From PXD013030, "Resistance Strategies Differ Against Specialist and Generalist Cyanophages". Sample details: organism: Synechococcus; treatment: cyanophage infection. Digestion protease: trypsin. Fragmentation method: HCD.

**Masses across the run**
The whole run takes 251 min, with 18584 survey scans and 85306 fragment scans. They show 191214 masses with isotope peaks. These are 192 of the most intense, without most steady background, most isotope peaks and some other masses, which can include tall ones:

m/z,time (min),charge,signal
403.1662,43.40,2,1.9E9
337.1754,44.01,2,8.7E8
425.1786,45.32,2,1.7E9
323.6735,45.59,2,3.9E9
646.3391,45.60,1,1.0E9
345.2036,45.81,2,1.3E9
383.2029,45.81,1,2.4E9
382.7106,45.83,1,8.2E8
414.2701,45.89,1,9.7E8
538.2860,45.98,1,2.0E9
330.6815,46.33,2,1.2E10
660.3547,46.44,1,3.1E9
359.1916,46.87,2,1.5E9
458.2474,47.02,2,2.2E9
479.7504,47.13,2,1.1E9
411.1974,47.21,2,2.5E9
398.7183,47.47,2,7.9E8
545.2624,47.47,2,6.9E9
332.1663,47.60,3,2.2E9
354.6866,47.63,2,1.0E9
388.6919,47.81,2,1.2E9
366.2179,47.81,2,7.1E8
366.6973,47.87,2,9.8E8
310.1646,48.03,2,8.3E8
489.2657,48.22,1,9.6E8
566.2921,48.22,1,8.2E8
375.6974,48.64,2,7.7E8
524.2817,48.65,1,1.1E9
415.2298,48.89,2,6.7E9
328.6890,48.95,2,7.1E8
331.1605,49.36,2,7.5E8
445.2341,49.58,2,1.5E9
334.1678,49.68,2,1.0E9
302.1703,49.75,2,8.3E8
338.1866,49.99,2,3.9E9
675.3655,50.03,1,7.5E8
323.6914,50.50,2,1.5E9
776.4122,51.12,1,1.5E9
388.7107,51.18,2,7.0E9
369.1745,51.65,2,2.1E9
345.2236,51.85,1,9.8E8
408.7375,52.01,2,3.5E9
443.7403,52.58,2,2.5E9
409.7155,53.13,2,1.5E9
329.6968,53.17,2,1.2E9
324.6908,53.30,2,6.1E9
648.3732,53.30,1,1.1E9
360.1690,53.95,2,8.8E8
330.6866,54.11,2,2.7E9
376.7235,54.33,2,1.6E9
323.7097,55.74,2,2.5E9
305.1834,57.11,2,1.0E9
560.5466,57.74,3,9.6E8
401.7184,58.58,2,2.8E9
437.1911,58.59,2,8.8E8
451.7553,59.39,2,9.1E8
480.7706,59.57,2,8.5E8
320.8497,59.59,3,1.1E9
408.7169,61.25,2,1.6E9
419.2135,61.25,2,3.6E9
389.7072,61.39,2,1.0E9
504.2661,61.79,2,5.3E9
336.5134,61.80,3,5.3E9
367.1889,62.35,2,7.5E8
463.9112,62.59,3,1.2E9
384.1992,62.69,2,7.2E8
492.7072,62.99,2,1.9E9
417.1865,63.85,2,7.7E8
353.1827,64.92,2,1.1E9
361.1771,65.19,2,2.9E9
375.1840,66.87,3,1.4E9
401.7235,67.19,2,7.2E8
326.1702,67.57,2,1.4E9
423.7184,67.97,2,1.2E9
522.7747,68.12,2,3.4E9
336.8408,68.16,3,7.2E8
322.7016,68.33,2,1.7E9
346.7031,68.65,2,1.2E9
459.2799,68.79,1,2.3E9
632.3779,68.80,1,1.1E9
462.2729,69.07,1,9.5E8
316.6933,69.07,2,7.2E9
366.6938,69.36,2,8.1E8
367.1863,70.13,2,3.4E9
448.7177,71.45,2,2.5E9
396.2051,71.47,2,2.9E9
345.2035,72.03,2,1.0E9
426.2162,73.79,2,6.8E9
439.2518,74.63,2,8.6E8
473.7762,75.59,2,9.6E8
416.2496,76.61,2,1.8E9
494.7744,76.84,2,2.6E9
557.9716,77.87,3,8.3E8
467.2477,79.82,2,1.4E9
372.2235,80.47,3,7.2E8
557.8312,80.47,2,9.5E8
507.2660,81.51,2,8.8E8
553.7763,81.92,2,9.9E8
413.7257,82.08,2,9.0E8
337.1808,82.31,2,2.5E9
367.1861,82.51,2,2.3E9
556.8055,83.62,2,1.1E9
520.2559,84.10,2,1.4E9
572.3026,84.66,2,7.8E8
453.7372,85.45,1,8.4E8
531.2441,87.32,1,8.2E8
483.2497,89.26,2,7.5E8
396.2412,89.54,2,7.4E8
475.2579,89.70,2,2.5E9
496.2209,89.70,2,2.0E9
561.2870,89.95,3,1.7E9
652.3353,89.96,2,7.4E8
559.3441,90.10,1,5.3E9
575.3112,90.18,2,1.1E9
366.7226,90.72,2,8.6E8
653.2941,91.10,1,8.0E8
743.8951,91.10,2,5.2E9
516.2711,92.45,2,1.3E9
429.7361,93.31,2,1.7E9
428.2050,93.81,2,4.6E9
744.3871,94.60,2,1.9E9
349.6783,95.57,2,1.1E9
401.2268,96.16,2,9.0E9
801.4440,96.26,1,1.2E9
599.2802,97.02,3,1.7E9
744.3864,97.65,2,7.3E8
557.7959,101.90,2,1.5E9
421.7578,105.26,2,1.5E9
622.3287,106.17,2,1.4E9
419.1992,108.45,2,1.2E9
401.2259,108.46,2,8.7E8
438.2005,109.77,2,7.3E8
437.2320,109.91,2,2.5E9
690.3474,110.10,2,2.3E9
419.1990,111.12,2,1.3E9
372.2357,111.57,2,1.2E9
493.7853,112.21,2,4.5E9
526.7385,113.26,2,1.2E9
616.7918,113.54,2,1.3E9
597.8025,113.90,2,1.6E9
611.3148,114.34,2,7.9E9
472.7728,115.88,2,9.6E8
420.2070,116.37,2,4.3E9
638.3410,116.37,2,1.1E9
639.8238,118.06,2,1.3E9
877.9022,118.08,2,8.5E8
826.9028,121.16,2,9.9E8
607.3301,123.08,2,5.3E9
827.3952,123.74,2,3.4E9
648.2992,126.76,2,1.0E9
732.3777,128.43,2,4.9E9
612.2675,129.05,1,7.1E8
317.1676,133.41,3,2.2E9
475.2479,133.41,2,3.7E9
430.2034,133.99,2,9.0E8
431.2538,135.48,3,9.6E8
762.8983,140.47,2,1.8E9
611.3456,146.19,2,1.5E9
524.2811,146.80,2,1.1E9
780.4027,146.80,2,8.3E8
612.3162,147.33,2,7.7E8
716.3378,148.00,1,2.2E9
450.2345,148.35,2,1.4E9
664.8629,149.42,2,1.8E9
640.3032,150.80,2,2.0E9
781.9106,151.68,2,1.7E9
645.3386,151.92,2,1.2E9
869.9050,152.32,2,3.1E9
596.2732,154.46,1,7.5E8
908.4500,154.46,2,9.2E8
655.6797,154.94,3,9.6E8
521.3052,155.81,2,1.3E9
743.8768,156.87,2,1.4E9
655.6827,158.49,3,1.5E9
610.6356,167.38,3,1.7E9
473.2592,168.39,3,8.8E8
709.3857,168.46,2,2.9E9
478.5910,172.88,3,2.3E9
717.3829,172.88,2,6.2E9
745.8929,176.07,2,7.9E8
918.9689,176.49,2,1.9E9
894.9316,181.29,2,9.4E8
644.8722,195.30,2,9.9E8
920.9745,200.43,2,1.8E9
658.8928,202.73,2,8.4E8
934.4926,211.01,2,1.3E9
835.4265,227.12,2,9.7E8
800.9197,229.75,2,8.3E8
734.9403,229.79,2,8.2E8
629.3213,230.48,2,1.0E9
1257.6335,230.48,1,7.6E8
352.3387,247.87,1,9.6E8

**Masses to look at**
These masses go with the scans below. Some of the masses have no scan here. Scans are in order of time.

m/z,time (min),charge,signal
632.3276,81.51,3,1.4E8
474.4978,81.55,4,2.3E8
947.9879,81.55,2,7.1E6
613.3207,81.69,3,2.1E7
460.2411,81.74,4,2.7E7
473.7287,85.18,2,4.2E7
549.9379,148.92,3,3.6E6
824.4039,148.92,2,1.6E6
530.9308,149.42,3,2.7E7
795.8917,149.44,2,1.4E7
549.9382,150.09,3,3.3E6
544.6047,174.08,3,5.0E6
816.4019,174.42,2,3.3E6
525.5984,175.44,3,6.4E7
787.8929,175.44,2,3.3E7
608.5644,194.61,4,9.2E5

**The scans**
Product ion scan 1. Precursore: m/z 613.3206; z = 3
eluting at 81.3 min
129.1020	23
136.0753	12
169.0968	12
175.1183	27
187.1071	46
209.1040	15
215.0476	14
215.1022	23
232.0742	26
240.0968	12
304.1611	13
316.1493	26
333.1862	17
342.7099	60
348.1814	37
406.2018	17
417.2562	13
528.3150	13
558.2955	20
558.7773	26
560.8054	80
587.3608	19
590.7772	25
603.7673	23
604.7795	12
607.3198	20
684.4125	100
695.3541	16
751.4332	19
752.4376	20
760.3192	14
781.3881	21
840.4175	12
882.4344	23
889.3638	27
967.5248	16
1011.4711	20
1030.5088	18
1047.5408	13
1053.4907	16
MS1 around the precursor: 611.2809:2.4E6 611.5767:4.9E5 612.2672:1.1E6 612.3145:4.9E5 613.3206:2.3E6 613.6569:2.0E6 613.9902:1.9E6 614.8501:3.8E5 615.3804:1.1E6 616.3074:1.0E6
Annotated peaks:
175.1183: y1 +R
417.2562: y4 +GGK
587.3608: y6 +GL
684.4125: y7 +P
342.7099: y7 2+
1053.4907: b11
607.3198: prec-H2O 3+
Proposed peptide: ASATAHIGETNTPGLGGKR
Certainty: 90%

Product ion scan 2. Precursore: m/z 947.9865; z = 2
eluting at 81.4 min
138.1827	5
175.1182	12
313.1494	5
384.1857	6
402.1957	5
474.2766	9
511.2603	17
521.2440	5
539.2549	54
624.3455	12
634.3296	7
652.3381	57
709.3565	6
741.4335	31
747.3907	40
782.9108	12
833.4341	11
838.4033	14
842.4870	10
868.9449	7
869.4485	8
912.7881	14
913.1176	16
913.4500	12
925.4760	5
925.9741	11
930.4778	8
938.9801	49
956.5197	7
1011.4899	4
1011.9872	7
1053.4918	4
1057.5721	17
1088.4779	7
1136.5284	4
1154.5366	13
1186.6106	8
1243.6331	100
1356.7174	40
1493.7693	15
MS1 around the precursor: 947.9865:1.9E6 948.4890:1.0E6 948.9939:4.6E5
Against scan 1, this peptide measures about 57.02 Da heavier. Recurring here: that scan's b11 and y1. Moved by the same mass: that scan's y4 to 474.2766, y7 to 741.4335.
Annotated peaks:
175.1182: y1 +R
474.2766: y4 +GGK[Carbamidomethyl]
741.4335: y7 +PGL
842.4870: y8 +T
956.5197: y9 +N
1057.5721: y10 +T
1186.6106: y11 +E
1243.6331: y12 +G
1356.7174: y13 +I
1493.7693: y14 +H
747.3907: y14 2+
782.9108: y15 2+ +A
833.4341: y16 2+ +T
868.9449: y17 2+ +A
402.1957: b5
539.2549: b6 +H
652.3381: b7 +I
709.3565: b8 +G
838.4033: b9 +E
1053.4918: b11 +TN
1154.5366: b12 +T
313.1494: b4-H2O
384.1857: b5-H2O
521.2440: b6-H2O
634.3296: b7-H2O
1136.5284: b12-H2O
511.2603: a6
624.3455: a7
938.9801: prec-H2O 2+
869.4485: y17 2+ isotope
Proposed peptide: ASATAHIGETNTPGLGGK[Carbamidomethyl]R
Certainty: 70%

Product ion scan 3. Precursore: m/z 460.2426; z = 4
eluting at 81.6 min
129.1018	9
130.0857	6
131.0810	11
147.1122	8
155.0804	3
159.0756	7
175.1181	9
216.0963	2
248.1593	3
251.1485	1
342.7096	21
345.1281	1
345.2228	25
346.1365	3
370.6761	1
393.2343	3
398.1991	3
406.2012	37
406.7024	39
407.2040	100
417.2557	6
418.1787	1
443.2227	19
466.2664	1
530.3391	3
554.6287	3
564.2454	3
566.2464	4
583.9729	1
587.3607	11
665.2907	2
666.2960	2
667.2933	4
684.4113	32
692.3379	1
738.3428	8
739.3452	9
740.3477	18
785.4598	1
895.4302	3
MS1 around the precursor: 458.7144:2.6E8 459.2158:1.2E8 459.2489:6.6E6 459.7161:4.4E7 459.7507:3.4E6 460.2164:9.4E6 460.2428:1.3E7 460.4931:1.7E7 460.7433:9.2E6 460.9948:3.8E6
Same neutral mass as scan 1, at another charge and at about the same time. The peaks in common include that scan's y1, y4, y6, y7 and y7 2+.
Annotated peaks:
175.1181: y1 +R
417.2557: y4 +GGK
530.3391: y5 +L
587.3607: y6 +G
684.4113: y7 +P
342.7096: y7 2+
785.4598: y8 +T
393.2343: y8 2+
159.0756: b2 +AS
131.0810: a2
Proposed peptide: ASATAHIGETNTPGLGGKR
Certainty: 90%

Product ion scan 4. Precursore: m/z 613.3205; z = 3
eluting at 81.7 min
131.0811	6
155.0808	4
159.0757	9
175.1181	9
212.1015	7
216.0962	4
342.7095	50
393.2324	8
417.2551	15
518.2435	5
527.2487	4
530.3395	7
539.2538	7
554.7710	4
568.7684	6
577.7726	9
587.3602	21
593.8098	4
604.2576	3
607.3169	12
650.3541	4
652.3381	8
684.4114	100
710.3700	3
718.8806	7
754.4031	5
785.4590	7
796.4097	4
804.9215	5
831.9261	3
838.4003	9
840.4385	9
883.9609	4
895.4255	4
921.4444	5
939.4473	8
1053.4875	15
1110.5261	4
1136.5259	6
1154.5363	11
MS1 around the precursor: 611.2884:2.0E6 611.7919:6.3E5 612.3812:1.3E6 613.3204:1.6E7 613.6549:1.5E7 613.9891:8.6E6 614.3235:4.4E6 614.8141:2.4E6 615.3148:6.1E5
Same precursor as scan 1 and at about the same time. Recurring here: scan 1's b11, y1, y4, y6, y7 and y7 2+.
Annotated peaks:
175.1181: y1 +R
417.2551: y4 +GGK
530.3395: y5 +L
587.3602: y6 +G
684.4114: y7 +P
342.7095: y7 2+
785.4590: y8 +T
393.2324: y8 2+
593.8098: y12 2+
650.3541: y13 2+ +I
718.8806: y14 2+ +H
754.4031: y15 2+ +A
804.9215: y16 2+ +T
840.4385: y17 2+ +A
883.9609: y18 2+ +S
159.0757: b2 +AS
539.2538: b6
652.3381: b7 +I
838.4003: b9 +GE
939.4473: b10 +T
1053.4875: b11 +N
527.2487: b11 2+
1154.5363: b12 +T
577.7726: b12 2+
710.3700: y14-NH3 2+
796.4097: y16-NH3 2+
831.9261: y17-NH3 2+
212.1015: b3-H2O
921.4444: b10-H2O
518.2435: b11-H2O 2+
1136.5259: b12-H2O
568.7684: b12-H2O 2+
131.0811: a2
607.3169: prec-H2O 3+
155.0808: internal PG
216.0962: internal TN
Proposed peptide: ASATAHIGETNTPGLGGKR
Certainty: 99%

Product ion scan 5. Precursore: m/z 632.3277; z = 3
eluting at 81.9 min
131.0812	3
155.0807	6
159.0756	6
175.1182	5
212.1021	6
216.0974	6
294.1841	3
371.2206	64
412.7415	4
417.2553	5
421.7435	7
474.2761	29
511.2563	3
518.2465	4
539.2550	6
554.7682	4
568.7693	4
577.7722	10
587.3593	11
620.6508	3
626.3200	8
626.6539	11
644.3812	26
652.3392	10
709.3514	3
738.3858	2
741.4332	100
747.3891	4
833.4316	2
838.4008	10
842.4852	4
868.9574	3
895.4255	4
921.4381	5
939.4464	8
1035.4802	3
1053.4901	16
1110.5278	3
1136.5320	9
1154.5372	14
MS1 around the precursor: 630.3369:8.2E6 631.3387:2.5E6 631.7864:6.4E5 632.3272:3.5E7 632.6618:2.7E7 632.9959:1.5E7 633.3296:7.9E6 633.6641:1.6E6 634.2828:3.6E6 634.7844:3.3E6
Compared with scan 3, this peptide measures about 57.02 Da heavier. Shared peaks include that scan's b2 and y1. Shifted by that mass, divided by the ion's charge: scan 3's y4 to 474.2761, y5 to 587.3593, y6 to 644.3812, y7 to 741.4332, y7 2+ to 371.2206.
Annotated peaks:
175.1182: y1 +R
417.2553: y3 +GK[Carbamidomethyl]
474.2761: y4 +G
587.3593: y5 +L
294.1841: y5 2+
644.3812: y6 +G
741.4332: y7 +P
371.2206: y7 2+
842.4852: y8 +T
421.7435: y8 2+
747.3891: y14 2+
833.4316: y16 2+ +TA
868.9574: y17 2+ +A
159.0756: b2 +AS
539.2550: b6
652.3392: b7 +I
838.4008: b9 +GE
939.4464: b10 +T
1053.4901: b11 +N
1154.5372: b12 +T
577.7722: b12 2+
412.7415: y8-H2O 2+
738.3858: y14-H2O 2+
212.1021: b3-H2O
921.4381: b10-H2O
1035.4802: b11-H2O
518.2465: b11-H2O 2+
1136.5320: b12-H2O
568.7693: b12-H2O 2+
131.0812: a2
511.2563: a6
626.3200: prec-H2O 3+
626.6539: prec-NH3 3+
155.0807: internal PG
216.0974: internal TN
Proposed peptide: ASATAHIGETNTPGLGGK[Carbamidomethyl]R
Certainty: 75%

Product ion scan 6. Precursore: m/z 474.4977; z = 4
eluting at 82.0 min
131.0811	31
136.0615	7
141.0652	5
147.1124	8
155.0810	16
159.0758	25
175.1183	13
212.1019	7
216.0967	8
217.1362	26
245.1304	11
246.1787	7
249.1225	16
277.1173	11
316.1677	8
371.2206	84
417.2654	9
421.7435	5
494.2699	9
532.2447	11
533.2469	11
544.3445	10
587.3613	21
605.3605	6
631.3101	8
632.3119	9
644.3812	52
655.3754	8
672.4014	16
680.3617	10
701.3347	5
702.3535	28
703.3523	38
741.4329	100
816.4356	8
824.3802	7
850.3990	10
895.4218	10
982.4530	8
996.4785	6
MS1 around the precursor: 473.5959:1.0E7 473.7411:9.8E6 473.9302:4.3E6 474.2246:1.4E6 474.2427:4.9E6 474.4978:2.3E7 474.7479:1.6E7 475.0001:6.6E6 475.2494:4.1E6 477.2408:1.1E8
Annotated peaks:
175.1183: y1 +R
587.3613: y5
644.3812: y6 +G
741.4329: y7 +P
371.2206: y7 2+
421.7435: y8 2+ +T
159.0758: b2 +AS
141.0652: b2-H2O
212.1019: b3-H2O
702.3535: b15-H2O 2+
131.0811: a2
155.0810: internal PG
216.0967: internal TN
Proposed peptide: ASATAHIGETNTPGLGGK[Carbamidomethyl]R
Certainty: 35%

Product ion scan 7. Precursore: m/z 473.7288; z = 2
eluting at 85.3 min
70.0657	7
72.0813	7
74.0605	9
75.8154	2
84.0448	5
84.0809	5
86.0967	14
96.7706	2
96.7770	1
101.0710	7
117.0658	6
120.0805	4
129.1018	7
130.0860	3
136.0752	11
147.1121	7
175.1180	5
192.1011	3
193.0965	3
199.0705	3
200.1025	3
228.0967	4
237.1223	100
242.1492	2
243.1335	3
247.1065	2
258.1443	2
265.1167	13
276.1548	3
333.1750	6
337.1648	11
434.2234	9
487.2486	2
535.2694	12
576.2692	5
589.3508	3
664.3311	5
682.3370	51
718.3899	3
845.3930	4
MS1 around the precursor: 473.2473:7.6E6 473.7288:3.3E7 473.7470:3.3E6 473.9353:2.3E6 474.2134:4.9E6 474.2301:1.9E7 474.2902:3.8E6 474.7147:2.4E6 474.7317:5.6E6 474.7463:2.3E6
Annotated peaks:
147.1121: y1 +K
276.1548: y2 +E
333.1750: y3 +G
434.2234: y4 +T
535.2694: y5 +T
682.3370: y6 +F
845.3930: y7 +Y
265.1167: b2 +TY
129.1018: y1-H2O
130.0860: y1-NH3
258.1443: y2-H2O
664.3311: y6-H2O
247.1065: b2-H2O
74.0605: a1
237.1223: a2
84.0448: E-H2O immonium
84.0809: K-NH3 immonium
120.0805: F immonium
136.0752: Y immonium
Proposed peptide: TYFTTGEK
Certainty: 99%

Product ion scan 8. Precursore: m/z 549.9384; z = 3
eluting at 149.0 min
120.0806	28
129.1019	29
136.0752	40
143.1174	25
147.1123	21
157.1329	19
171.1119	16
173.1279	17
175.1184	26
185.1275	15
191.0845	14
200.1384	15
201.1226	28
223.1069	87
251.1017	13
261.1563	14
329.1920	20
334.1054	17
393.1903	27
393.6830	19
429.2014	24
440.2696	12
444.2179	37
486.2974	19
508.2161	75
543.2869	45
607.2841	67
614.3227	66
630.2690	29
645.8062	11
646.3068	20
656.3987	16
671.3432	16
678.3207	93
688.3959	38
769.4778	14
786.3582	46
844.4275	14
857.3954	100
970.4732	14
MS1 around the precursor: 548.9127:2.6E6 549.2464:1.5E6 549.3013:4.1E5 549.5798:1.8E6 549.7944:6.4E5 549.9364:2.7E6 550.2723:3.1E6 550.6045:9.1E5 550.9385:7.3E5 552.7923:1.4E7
Annotated peaks: no ion series assigned
Proposed peptide: not identified

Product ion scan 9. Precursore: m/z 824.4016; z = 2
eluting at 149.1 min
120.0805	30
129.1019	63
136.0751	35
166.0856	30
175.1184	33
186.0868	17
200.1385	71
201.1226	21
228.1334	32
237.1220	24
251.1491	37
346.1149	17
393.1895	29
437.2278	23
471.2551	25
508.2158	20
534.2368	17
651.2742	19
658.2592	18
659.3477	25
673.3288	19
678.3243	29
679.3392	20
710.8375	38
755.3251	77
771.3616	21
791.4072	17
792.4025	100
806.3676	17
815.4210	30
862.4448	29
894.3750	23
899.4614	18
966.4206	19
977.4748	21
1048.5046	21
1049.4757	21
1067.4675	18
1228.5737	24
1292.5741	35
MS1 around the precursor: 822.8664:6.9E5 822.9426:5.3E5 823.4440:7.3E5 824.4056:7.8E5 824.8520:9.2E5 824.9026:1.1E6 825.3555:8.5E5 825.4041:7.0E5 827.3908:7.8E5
Annotated peaks:
175.1184: y1 +R
393.1895: y3 +AM[Oxidation]
508.2158: y4 +D
678.3243: y6 +AV
791.4072: y7 +L
862.4448: y8 +A
977.4748: y9 +D
1048.5046: y10 +A
1292.5741: y12 +DE
710.8375: y13 2+ +K
228.1334: b2 +[Carbamidomethyl]-GL
471.2551: b4 +KD
1228.5737: y12-CH4SO
200.1385: a2
792.4025: prec-CH4SO 2+
Proposed peptide: [Carbamidomethyl]-GLKDEADALAVDAM[Oxidation]R
Certainty: 70%

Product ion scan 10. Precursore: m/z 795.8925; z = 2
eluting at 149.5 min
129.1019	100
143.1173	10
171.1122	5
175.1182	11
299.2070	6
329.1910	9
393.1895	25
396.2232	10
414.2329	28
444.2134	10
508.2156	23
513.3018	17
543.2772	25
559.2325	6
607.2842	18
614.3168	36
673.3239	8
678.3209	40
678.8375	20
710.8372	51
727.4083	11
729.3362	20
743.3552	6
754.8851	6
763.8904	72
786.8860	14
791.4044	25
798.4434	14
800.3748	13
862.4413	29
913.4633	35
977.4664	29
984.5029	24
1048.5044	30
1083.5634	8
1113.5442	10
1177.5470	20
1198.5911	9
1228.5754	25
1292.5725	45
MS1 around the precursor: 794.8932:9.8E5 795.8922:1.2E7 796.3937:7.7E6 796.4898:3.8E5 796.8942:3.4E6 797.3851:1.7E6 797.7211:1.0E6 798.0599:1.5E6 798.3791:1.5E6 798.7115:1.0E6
Annotated peaks:
175.1182: y1 +R
393.1895: y3 +AM[Oxidation]
508.2156: y4 +D
607.2842: y5 +V
678.3209: y6 +A
791.4044: y7 +L
862.4413: y8 +A
977.4664: y9 +D
1048.5044: y10 +A
1177.5470: y11 +E
1292.5725: y12 +D
710.8372: y13 2+ +K
171.1122: b2 +GL
299.2070: b3 +K
414.2329: b4 +D
543.2772: b5 +E
614.3168: b6 +A
729.3362: b7 +D
800.3748: b8 +A
913.4633: b9 +L
984.5029: b10 +A
1083.5634: b11 +V
1198.5911: b12 +D
329.1910: y3-CH4SO
727.4083: y7-CH4SO
798.4434: y8-CH4SO
1113.5442: y11-CH4SO
1228.5754: y12-CH4SO
678.8375: y13-CH4SO 2+
396.2232: b4-H2O
143.1173: a2
763.8904: prec-CH4SO 2+
786.8860: prec-H2O 2+
Proposed peptide: GLKDEADALAVDAM[Oxidation]R
Certainty: 99%

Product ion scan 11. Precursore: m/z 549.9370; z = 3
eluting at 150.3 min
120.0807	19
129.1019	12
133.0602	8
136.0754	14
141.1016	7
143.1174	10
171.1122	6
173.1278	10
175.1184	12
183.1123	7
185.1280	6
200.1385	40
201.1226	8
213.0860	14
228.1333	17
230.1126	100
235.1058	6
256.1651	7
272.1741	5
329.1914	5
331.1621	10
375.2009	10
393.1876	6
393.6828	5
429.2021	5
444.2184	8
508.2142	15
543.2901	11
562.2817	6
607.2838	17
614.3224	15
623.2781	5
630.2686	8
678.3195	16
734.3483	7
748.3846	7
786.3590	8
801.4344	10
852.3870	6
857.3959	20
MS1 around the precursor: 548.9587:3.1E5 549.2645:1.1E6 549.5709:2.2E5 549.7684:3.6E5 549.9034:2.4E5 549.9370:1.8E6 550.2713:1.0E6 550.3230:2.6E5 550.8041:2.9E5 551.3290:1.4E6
Annotated peaks:
175.1184: y1 +R
393.1876: y3 +AM[Oxidation]
508.2142: y4 +D
607.2838: y5 +V
678.3195: y6 +A
228.1333: b2 +[Carbamidomethyl]-GL
786.3590: b7
393.6828: b7 2+
857.3959: b8 +A
429.2021: b8 2+
329.1914: y3-CH4SO
444.2184: y4-CH4SO
543.2901: y5-CH4SO
614.3224: y6-CH4SO
562.2817: b11-NH3 2+
200.1385: a2
256.1651: internal ALA
Proposed peptide: [Carbamidomethyl]-GLKDEADALAVDAM[Oxidation]R
Certainty: 25%
Also possible: GLK[Carbamidomethyl]DEADALAVDAM[Oxidation]R - 20%; GLKDEAD[Carbamidomethyl]ALAVDAM[Oxidation]R - 15%; GLKDE[Carbamidomethyl]ADALAVDAM[Oxidation]R - 5%
Same sequence; the site is what is uncertain.

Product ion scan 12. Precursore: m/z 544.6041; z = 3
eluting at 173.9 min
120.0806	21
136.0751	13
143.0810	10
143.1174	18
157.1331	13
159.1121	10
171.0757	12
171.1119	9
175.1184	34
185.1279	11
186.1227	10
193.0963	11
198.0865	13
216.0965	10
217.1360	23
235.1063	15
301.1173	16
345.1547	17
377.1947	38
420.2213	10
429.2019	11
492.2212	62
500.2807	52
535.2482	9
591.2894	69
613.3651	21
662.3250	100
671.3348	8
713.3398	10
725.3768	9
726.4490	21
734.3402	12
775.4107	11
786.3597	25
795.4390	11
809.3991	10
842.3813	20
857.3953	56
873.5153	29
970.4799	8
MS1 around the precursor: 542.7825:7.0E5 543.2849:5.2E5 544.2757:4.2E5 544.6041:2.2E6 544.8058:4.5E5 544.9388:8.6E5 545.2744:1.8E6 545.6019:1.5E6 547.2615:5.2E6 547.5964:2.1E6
Annotated peaks:
175.1184: y1 +R
377.1947: y3 +AM
492.2212: y4 +D
591.2894: y5 +V
662.3250: y6 +A
775.4107: y7 +L
171.1119: b2 +GL
671.3348: b6
786.3597: b7 +D
857.3953: b8 +A
429.2019: b8 2+
970.4799: b9 +L
143.1174: a2
157.1331: internal AL-CO
185.1279: internal AL
Proposed peptide: GLK[Carbamidomethyl]DEADALAVDAMR
Certainty: 45%
Also possible: GLKDE[Carbamidomethyl]ADALAVDAMR - 10%; GLKD[Carbamidomethyl]EADALAVDAMR - 10%
Same sequence; the site is what is uncertain.

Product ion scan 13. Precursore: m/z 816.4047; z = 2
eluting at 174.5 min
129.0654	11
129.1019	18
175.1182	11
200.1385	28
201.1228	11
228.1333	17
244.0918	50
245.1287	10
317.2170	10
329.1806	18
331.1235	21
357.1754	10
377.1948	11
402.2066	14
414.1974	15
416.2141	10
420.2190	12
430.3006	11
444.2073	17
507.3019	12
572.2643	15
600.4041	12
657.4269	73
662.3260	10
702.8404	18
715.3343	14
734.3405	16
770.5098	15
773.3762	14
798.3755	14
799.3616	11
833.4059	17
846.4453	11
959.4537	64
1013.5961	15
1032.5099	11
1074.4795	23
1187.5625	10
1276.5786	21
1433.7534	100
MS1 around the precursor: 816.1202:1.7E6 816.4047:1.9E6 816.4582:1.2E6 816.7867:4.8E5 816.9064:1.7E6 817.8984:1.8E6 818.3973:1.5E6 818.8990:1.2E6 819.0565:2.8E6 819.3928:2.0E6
Annotated peaks:
175.1182: y1 +R
377.1948: y3 +AM
662.3260: y6 +AVD
846.4453: y8 +AL
1032.5099: y10 +AD
1276.5786: y12 +DE
702.8404: y13 2+ +K
228.1333: b2 +[Carbamidomethyl]-GL
200.1385: a2
Proposed peptide: [Carbamidomethyl]-GLKDEADALAVDAMR
Certainty: 50%

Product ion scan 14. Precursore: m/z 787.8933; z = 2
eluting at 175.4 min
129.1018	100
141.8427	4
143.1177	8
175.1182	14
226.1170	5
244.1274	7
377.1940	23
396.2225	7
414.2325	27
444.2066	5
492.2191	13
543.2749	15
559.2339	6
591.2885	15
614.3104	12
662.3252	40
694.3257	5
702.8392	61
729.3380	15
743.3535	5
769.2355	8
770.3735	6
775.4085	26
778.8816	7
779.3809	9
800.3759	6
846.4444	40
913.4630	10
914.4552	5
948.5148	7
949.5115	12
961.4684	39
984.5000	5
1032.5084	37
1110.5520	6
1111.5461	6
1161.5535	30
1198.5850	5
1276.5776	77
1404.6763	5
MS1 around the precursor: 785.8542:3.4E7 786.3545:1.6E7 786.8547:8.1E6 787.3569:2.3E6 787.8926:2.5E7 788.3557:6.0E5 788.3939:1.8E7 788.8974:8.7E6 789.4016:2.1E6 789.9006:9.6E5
Compared with scan 10, this peptide measures about 16.00 Da lighter. Shared peaks include that scan's b5, b6, b7, b8, b9, b10, b12 and y1. Shifted by that mass: that scan's y3 to 377.1940, y4 to 492.2191, y5 to 591.2885, y6 to 662.3252, y7 to 775.4085.
Annotated peaks:
175.1182: y1 +R
377.1940: y3 +AM
492.2191: y4 +D
591.2885: y5 +V
662.3252: y6 +A
775.4085: y7 +L
846.4444: y8 +A
961.4684: y9 +D
1032.5084: y10 +A
1161.5535: y11 +E
1276.5776: y12 +D
1404.6763: y13 +K
702.8392: y13 2+
414.2325: b4
543.2749: b5 +E
614.3104: b6 +A
729.3380: b7 +D
800.3759: b8 +A
913.4630: b9 +L
984.5000: b10 +A
1198.5850: b12 +VD
694.3257: y13-NH3 2+
396.2225: b4-H2O
143.1177: a2
778.8816: prec-H2O 2+
779.3809: prec-NH3 2+
244.1274: internal KD
444.2066: internal KDEA
Proposed peptide: GLKDEADALAVDAMR
Certainty: 99%

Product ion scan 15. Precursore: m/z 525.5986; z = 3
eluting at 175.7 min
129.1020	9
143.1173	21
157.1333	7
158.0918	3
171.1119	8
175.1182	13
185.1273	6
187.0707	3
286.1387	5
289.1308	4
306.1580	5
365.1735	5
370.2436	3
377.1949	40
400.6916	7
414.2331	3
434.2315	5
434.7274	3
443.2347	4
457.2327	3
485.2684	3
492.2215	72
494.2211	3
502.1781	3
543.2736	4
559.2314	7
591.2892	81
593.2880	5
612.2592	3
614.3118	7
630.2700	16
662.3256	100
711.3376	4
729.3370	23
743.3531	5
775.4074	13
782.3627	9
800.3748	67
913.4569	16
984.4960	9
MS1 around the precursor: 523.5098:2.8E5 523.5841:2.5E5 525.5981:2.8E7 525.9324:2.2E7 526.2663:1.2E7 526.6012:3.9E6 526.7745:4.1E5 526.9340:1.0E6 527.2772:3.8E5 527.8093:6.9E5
The same neutral mass as scan 14, in a different charge state and at about the same time. Shared peaks include scan 14's b9, b10, y1, y3, y4, y5, y6 and y7.
Annotated peaks:
175.1182: y1 +R
306.1580: y2 +M
377.1949: y3 +A
492.2215: y4 +D
591.2892: y5 +V
662.3256: y6 +A
775.4074: y7 +L
171.1119: b2 +GL
414.2331: b4 +KD
543.2736: b5 +E
614.3118: b6 +A
729.3370: b7 +D
365.1735: b7 2+
800.3748: b8 +A
400.6916: b8 2+
913.4569: b9 +L
457.2327: b9 2+
984.4960: b10 +A
158.0918: y1-NH3
289.1308: y2-NH3
782.3627: b8-H2O
143.1173: a2
157.1333: internal AL-CO
185.1273: internal AL
187.0707: internal AD
286.1387: internal AVD
Proposed peptide: GLKDEADALAVDAMR
Certainty: 99%

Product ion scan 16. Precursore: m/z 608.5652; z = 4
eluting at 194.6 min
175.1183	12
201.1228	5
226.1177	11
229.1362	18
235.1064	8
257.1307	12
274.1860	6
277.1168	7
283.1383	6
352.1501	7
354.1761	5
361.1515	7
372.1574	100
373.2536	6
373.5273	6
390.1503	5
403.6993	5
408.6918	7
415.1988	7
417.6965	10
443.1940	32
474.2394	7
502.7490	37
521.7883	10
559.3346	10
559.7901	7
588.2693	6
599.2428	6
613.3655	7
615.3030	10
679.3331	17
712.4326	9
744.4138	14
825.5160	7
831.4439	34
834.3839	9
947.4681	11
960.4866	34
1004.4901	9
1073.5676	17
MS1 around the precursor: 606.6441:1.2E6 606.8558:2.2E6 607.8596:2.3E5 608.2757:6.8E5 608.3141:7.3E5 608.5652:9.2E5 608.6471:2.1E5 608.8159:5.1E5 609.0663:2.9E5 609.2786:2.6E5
Annotated peaks:
175.1183: y1 +R
274.1860: y2 +V
373.2536: y3 +V
559.3346: y4 +W
744.4138: y6 +GQ
831.4439: y7 +S
960.4866: y8 +E
1073.5676: y9 +L
390.1503: b3 +HDH
361.1515: b6 2+ +PFS
834.3839: b7 +L
417.6965: b7 2+
947.4681: b8 +L
474.2394: b8 2+
1004.4901: b9 +G
502.7490: b9 2+
615.3030: b11 2+ +PQ
679.3331: b12 2+ +Q
352.1501: b6-H2O 2+
408.6918: b7-H2O 2+
201.1228: internal SL
226.1177: internal PQ
235.1064: internal FS
283.1383: internal GPQ
354.1761: internal PQQ
Proposed peptide: HDHPFSLLGPQQLESGQWVVR picked at isotope +1
Certainty: 99%

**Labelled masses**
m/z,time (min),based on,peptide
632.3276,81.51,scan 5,ASATAHIGETNTPGLGGK[Carbamidomethyl]R (uncertain)
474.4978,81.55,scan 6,ASATAHIGETNTPGLGGK[Carbamidomethyl]R (only a guess)
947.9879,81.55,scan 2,ASATAHIGETNTPGLGGK[Carbamidomethyl]R (uncertain)
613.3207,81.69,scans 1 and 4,ASATAHIGETNTPGLGGKR
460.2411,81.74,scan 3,ASATAHIGETNTPGLGGKR
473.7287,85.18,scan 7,TYFTTGEK
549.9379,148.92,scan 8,unassigned
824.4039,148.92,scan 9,[Carbamidomethyl]-GLKDEADALAVDAM[Oxidation]R (uncertain)
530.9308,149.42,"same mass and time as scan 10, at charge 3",GLKDEADALAVDAM[Oxidation]R
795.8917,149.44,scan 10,GLKDEADALAVDAM[Oxidation]R
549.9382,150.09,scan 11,[Carbamidomethyl]-GLKDEADALAVDAM[Oxidation]R (only a guess)
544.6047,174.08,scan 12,GLK[Carbamidomethyl]DEADALAVDAMR (only a guess)
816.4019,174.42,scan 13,[Carbamidomethyl]-GLKDEADALAVDAMR (uncertain)
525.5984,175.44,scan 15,GLKDEADALAVDAMR
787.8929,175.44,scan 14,GLKDEADALAVDAMR
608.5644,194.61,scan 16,HDHPFSLLGPQQLESGQWVVR picked at isotope +1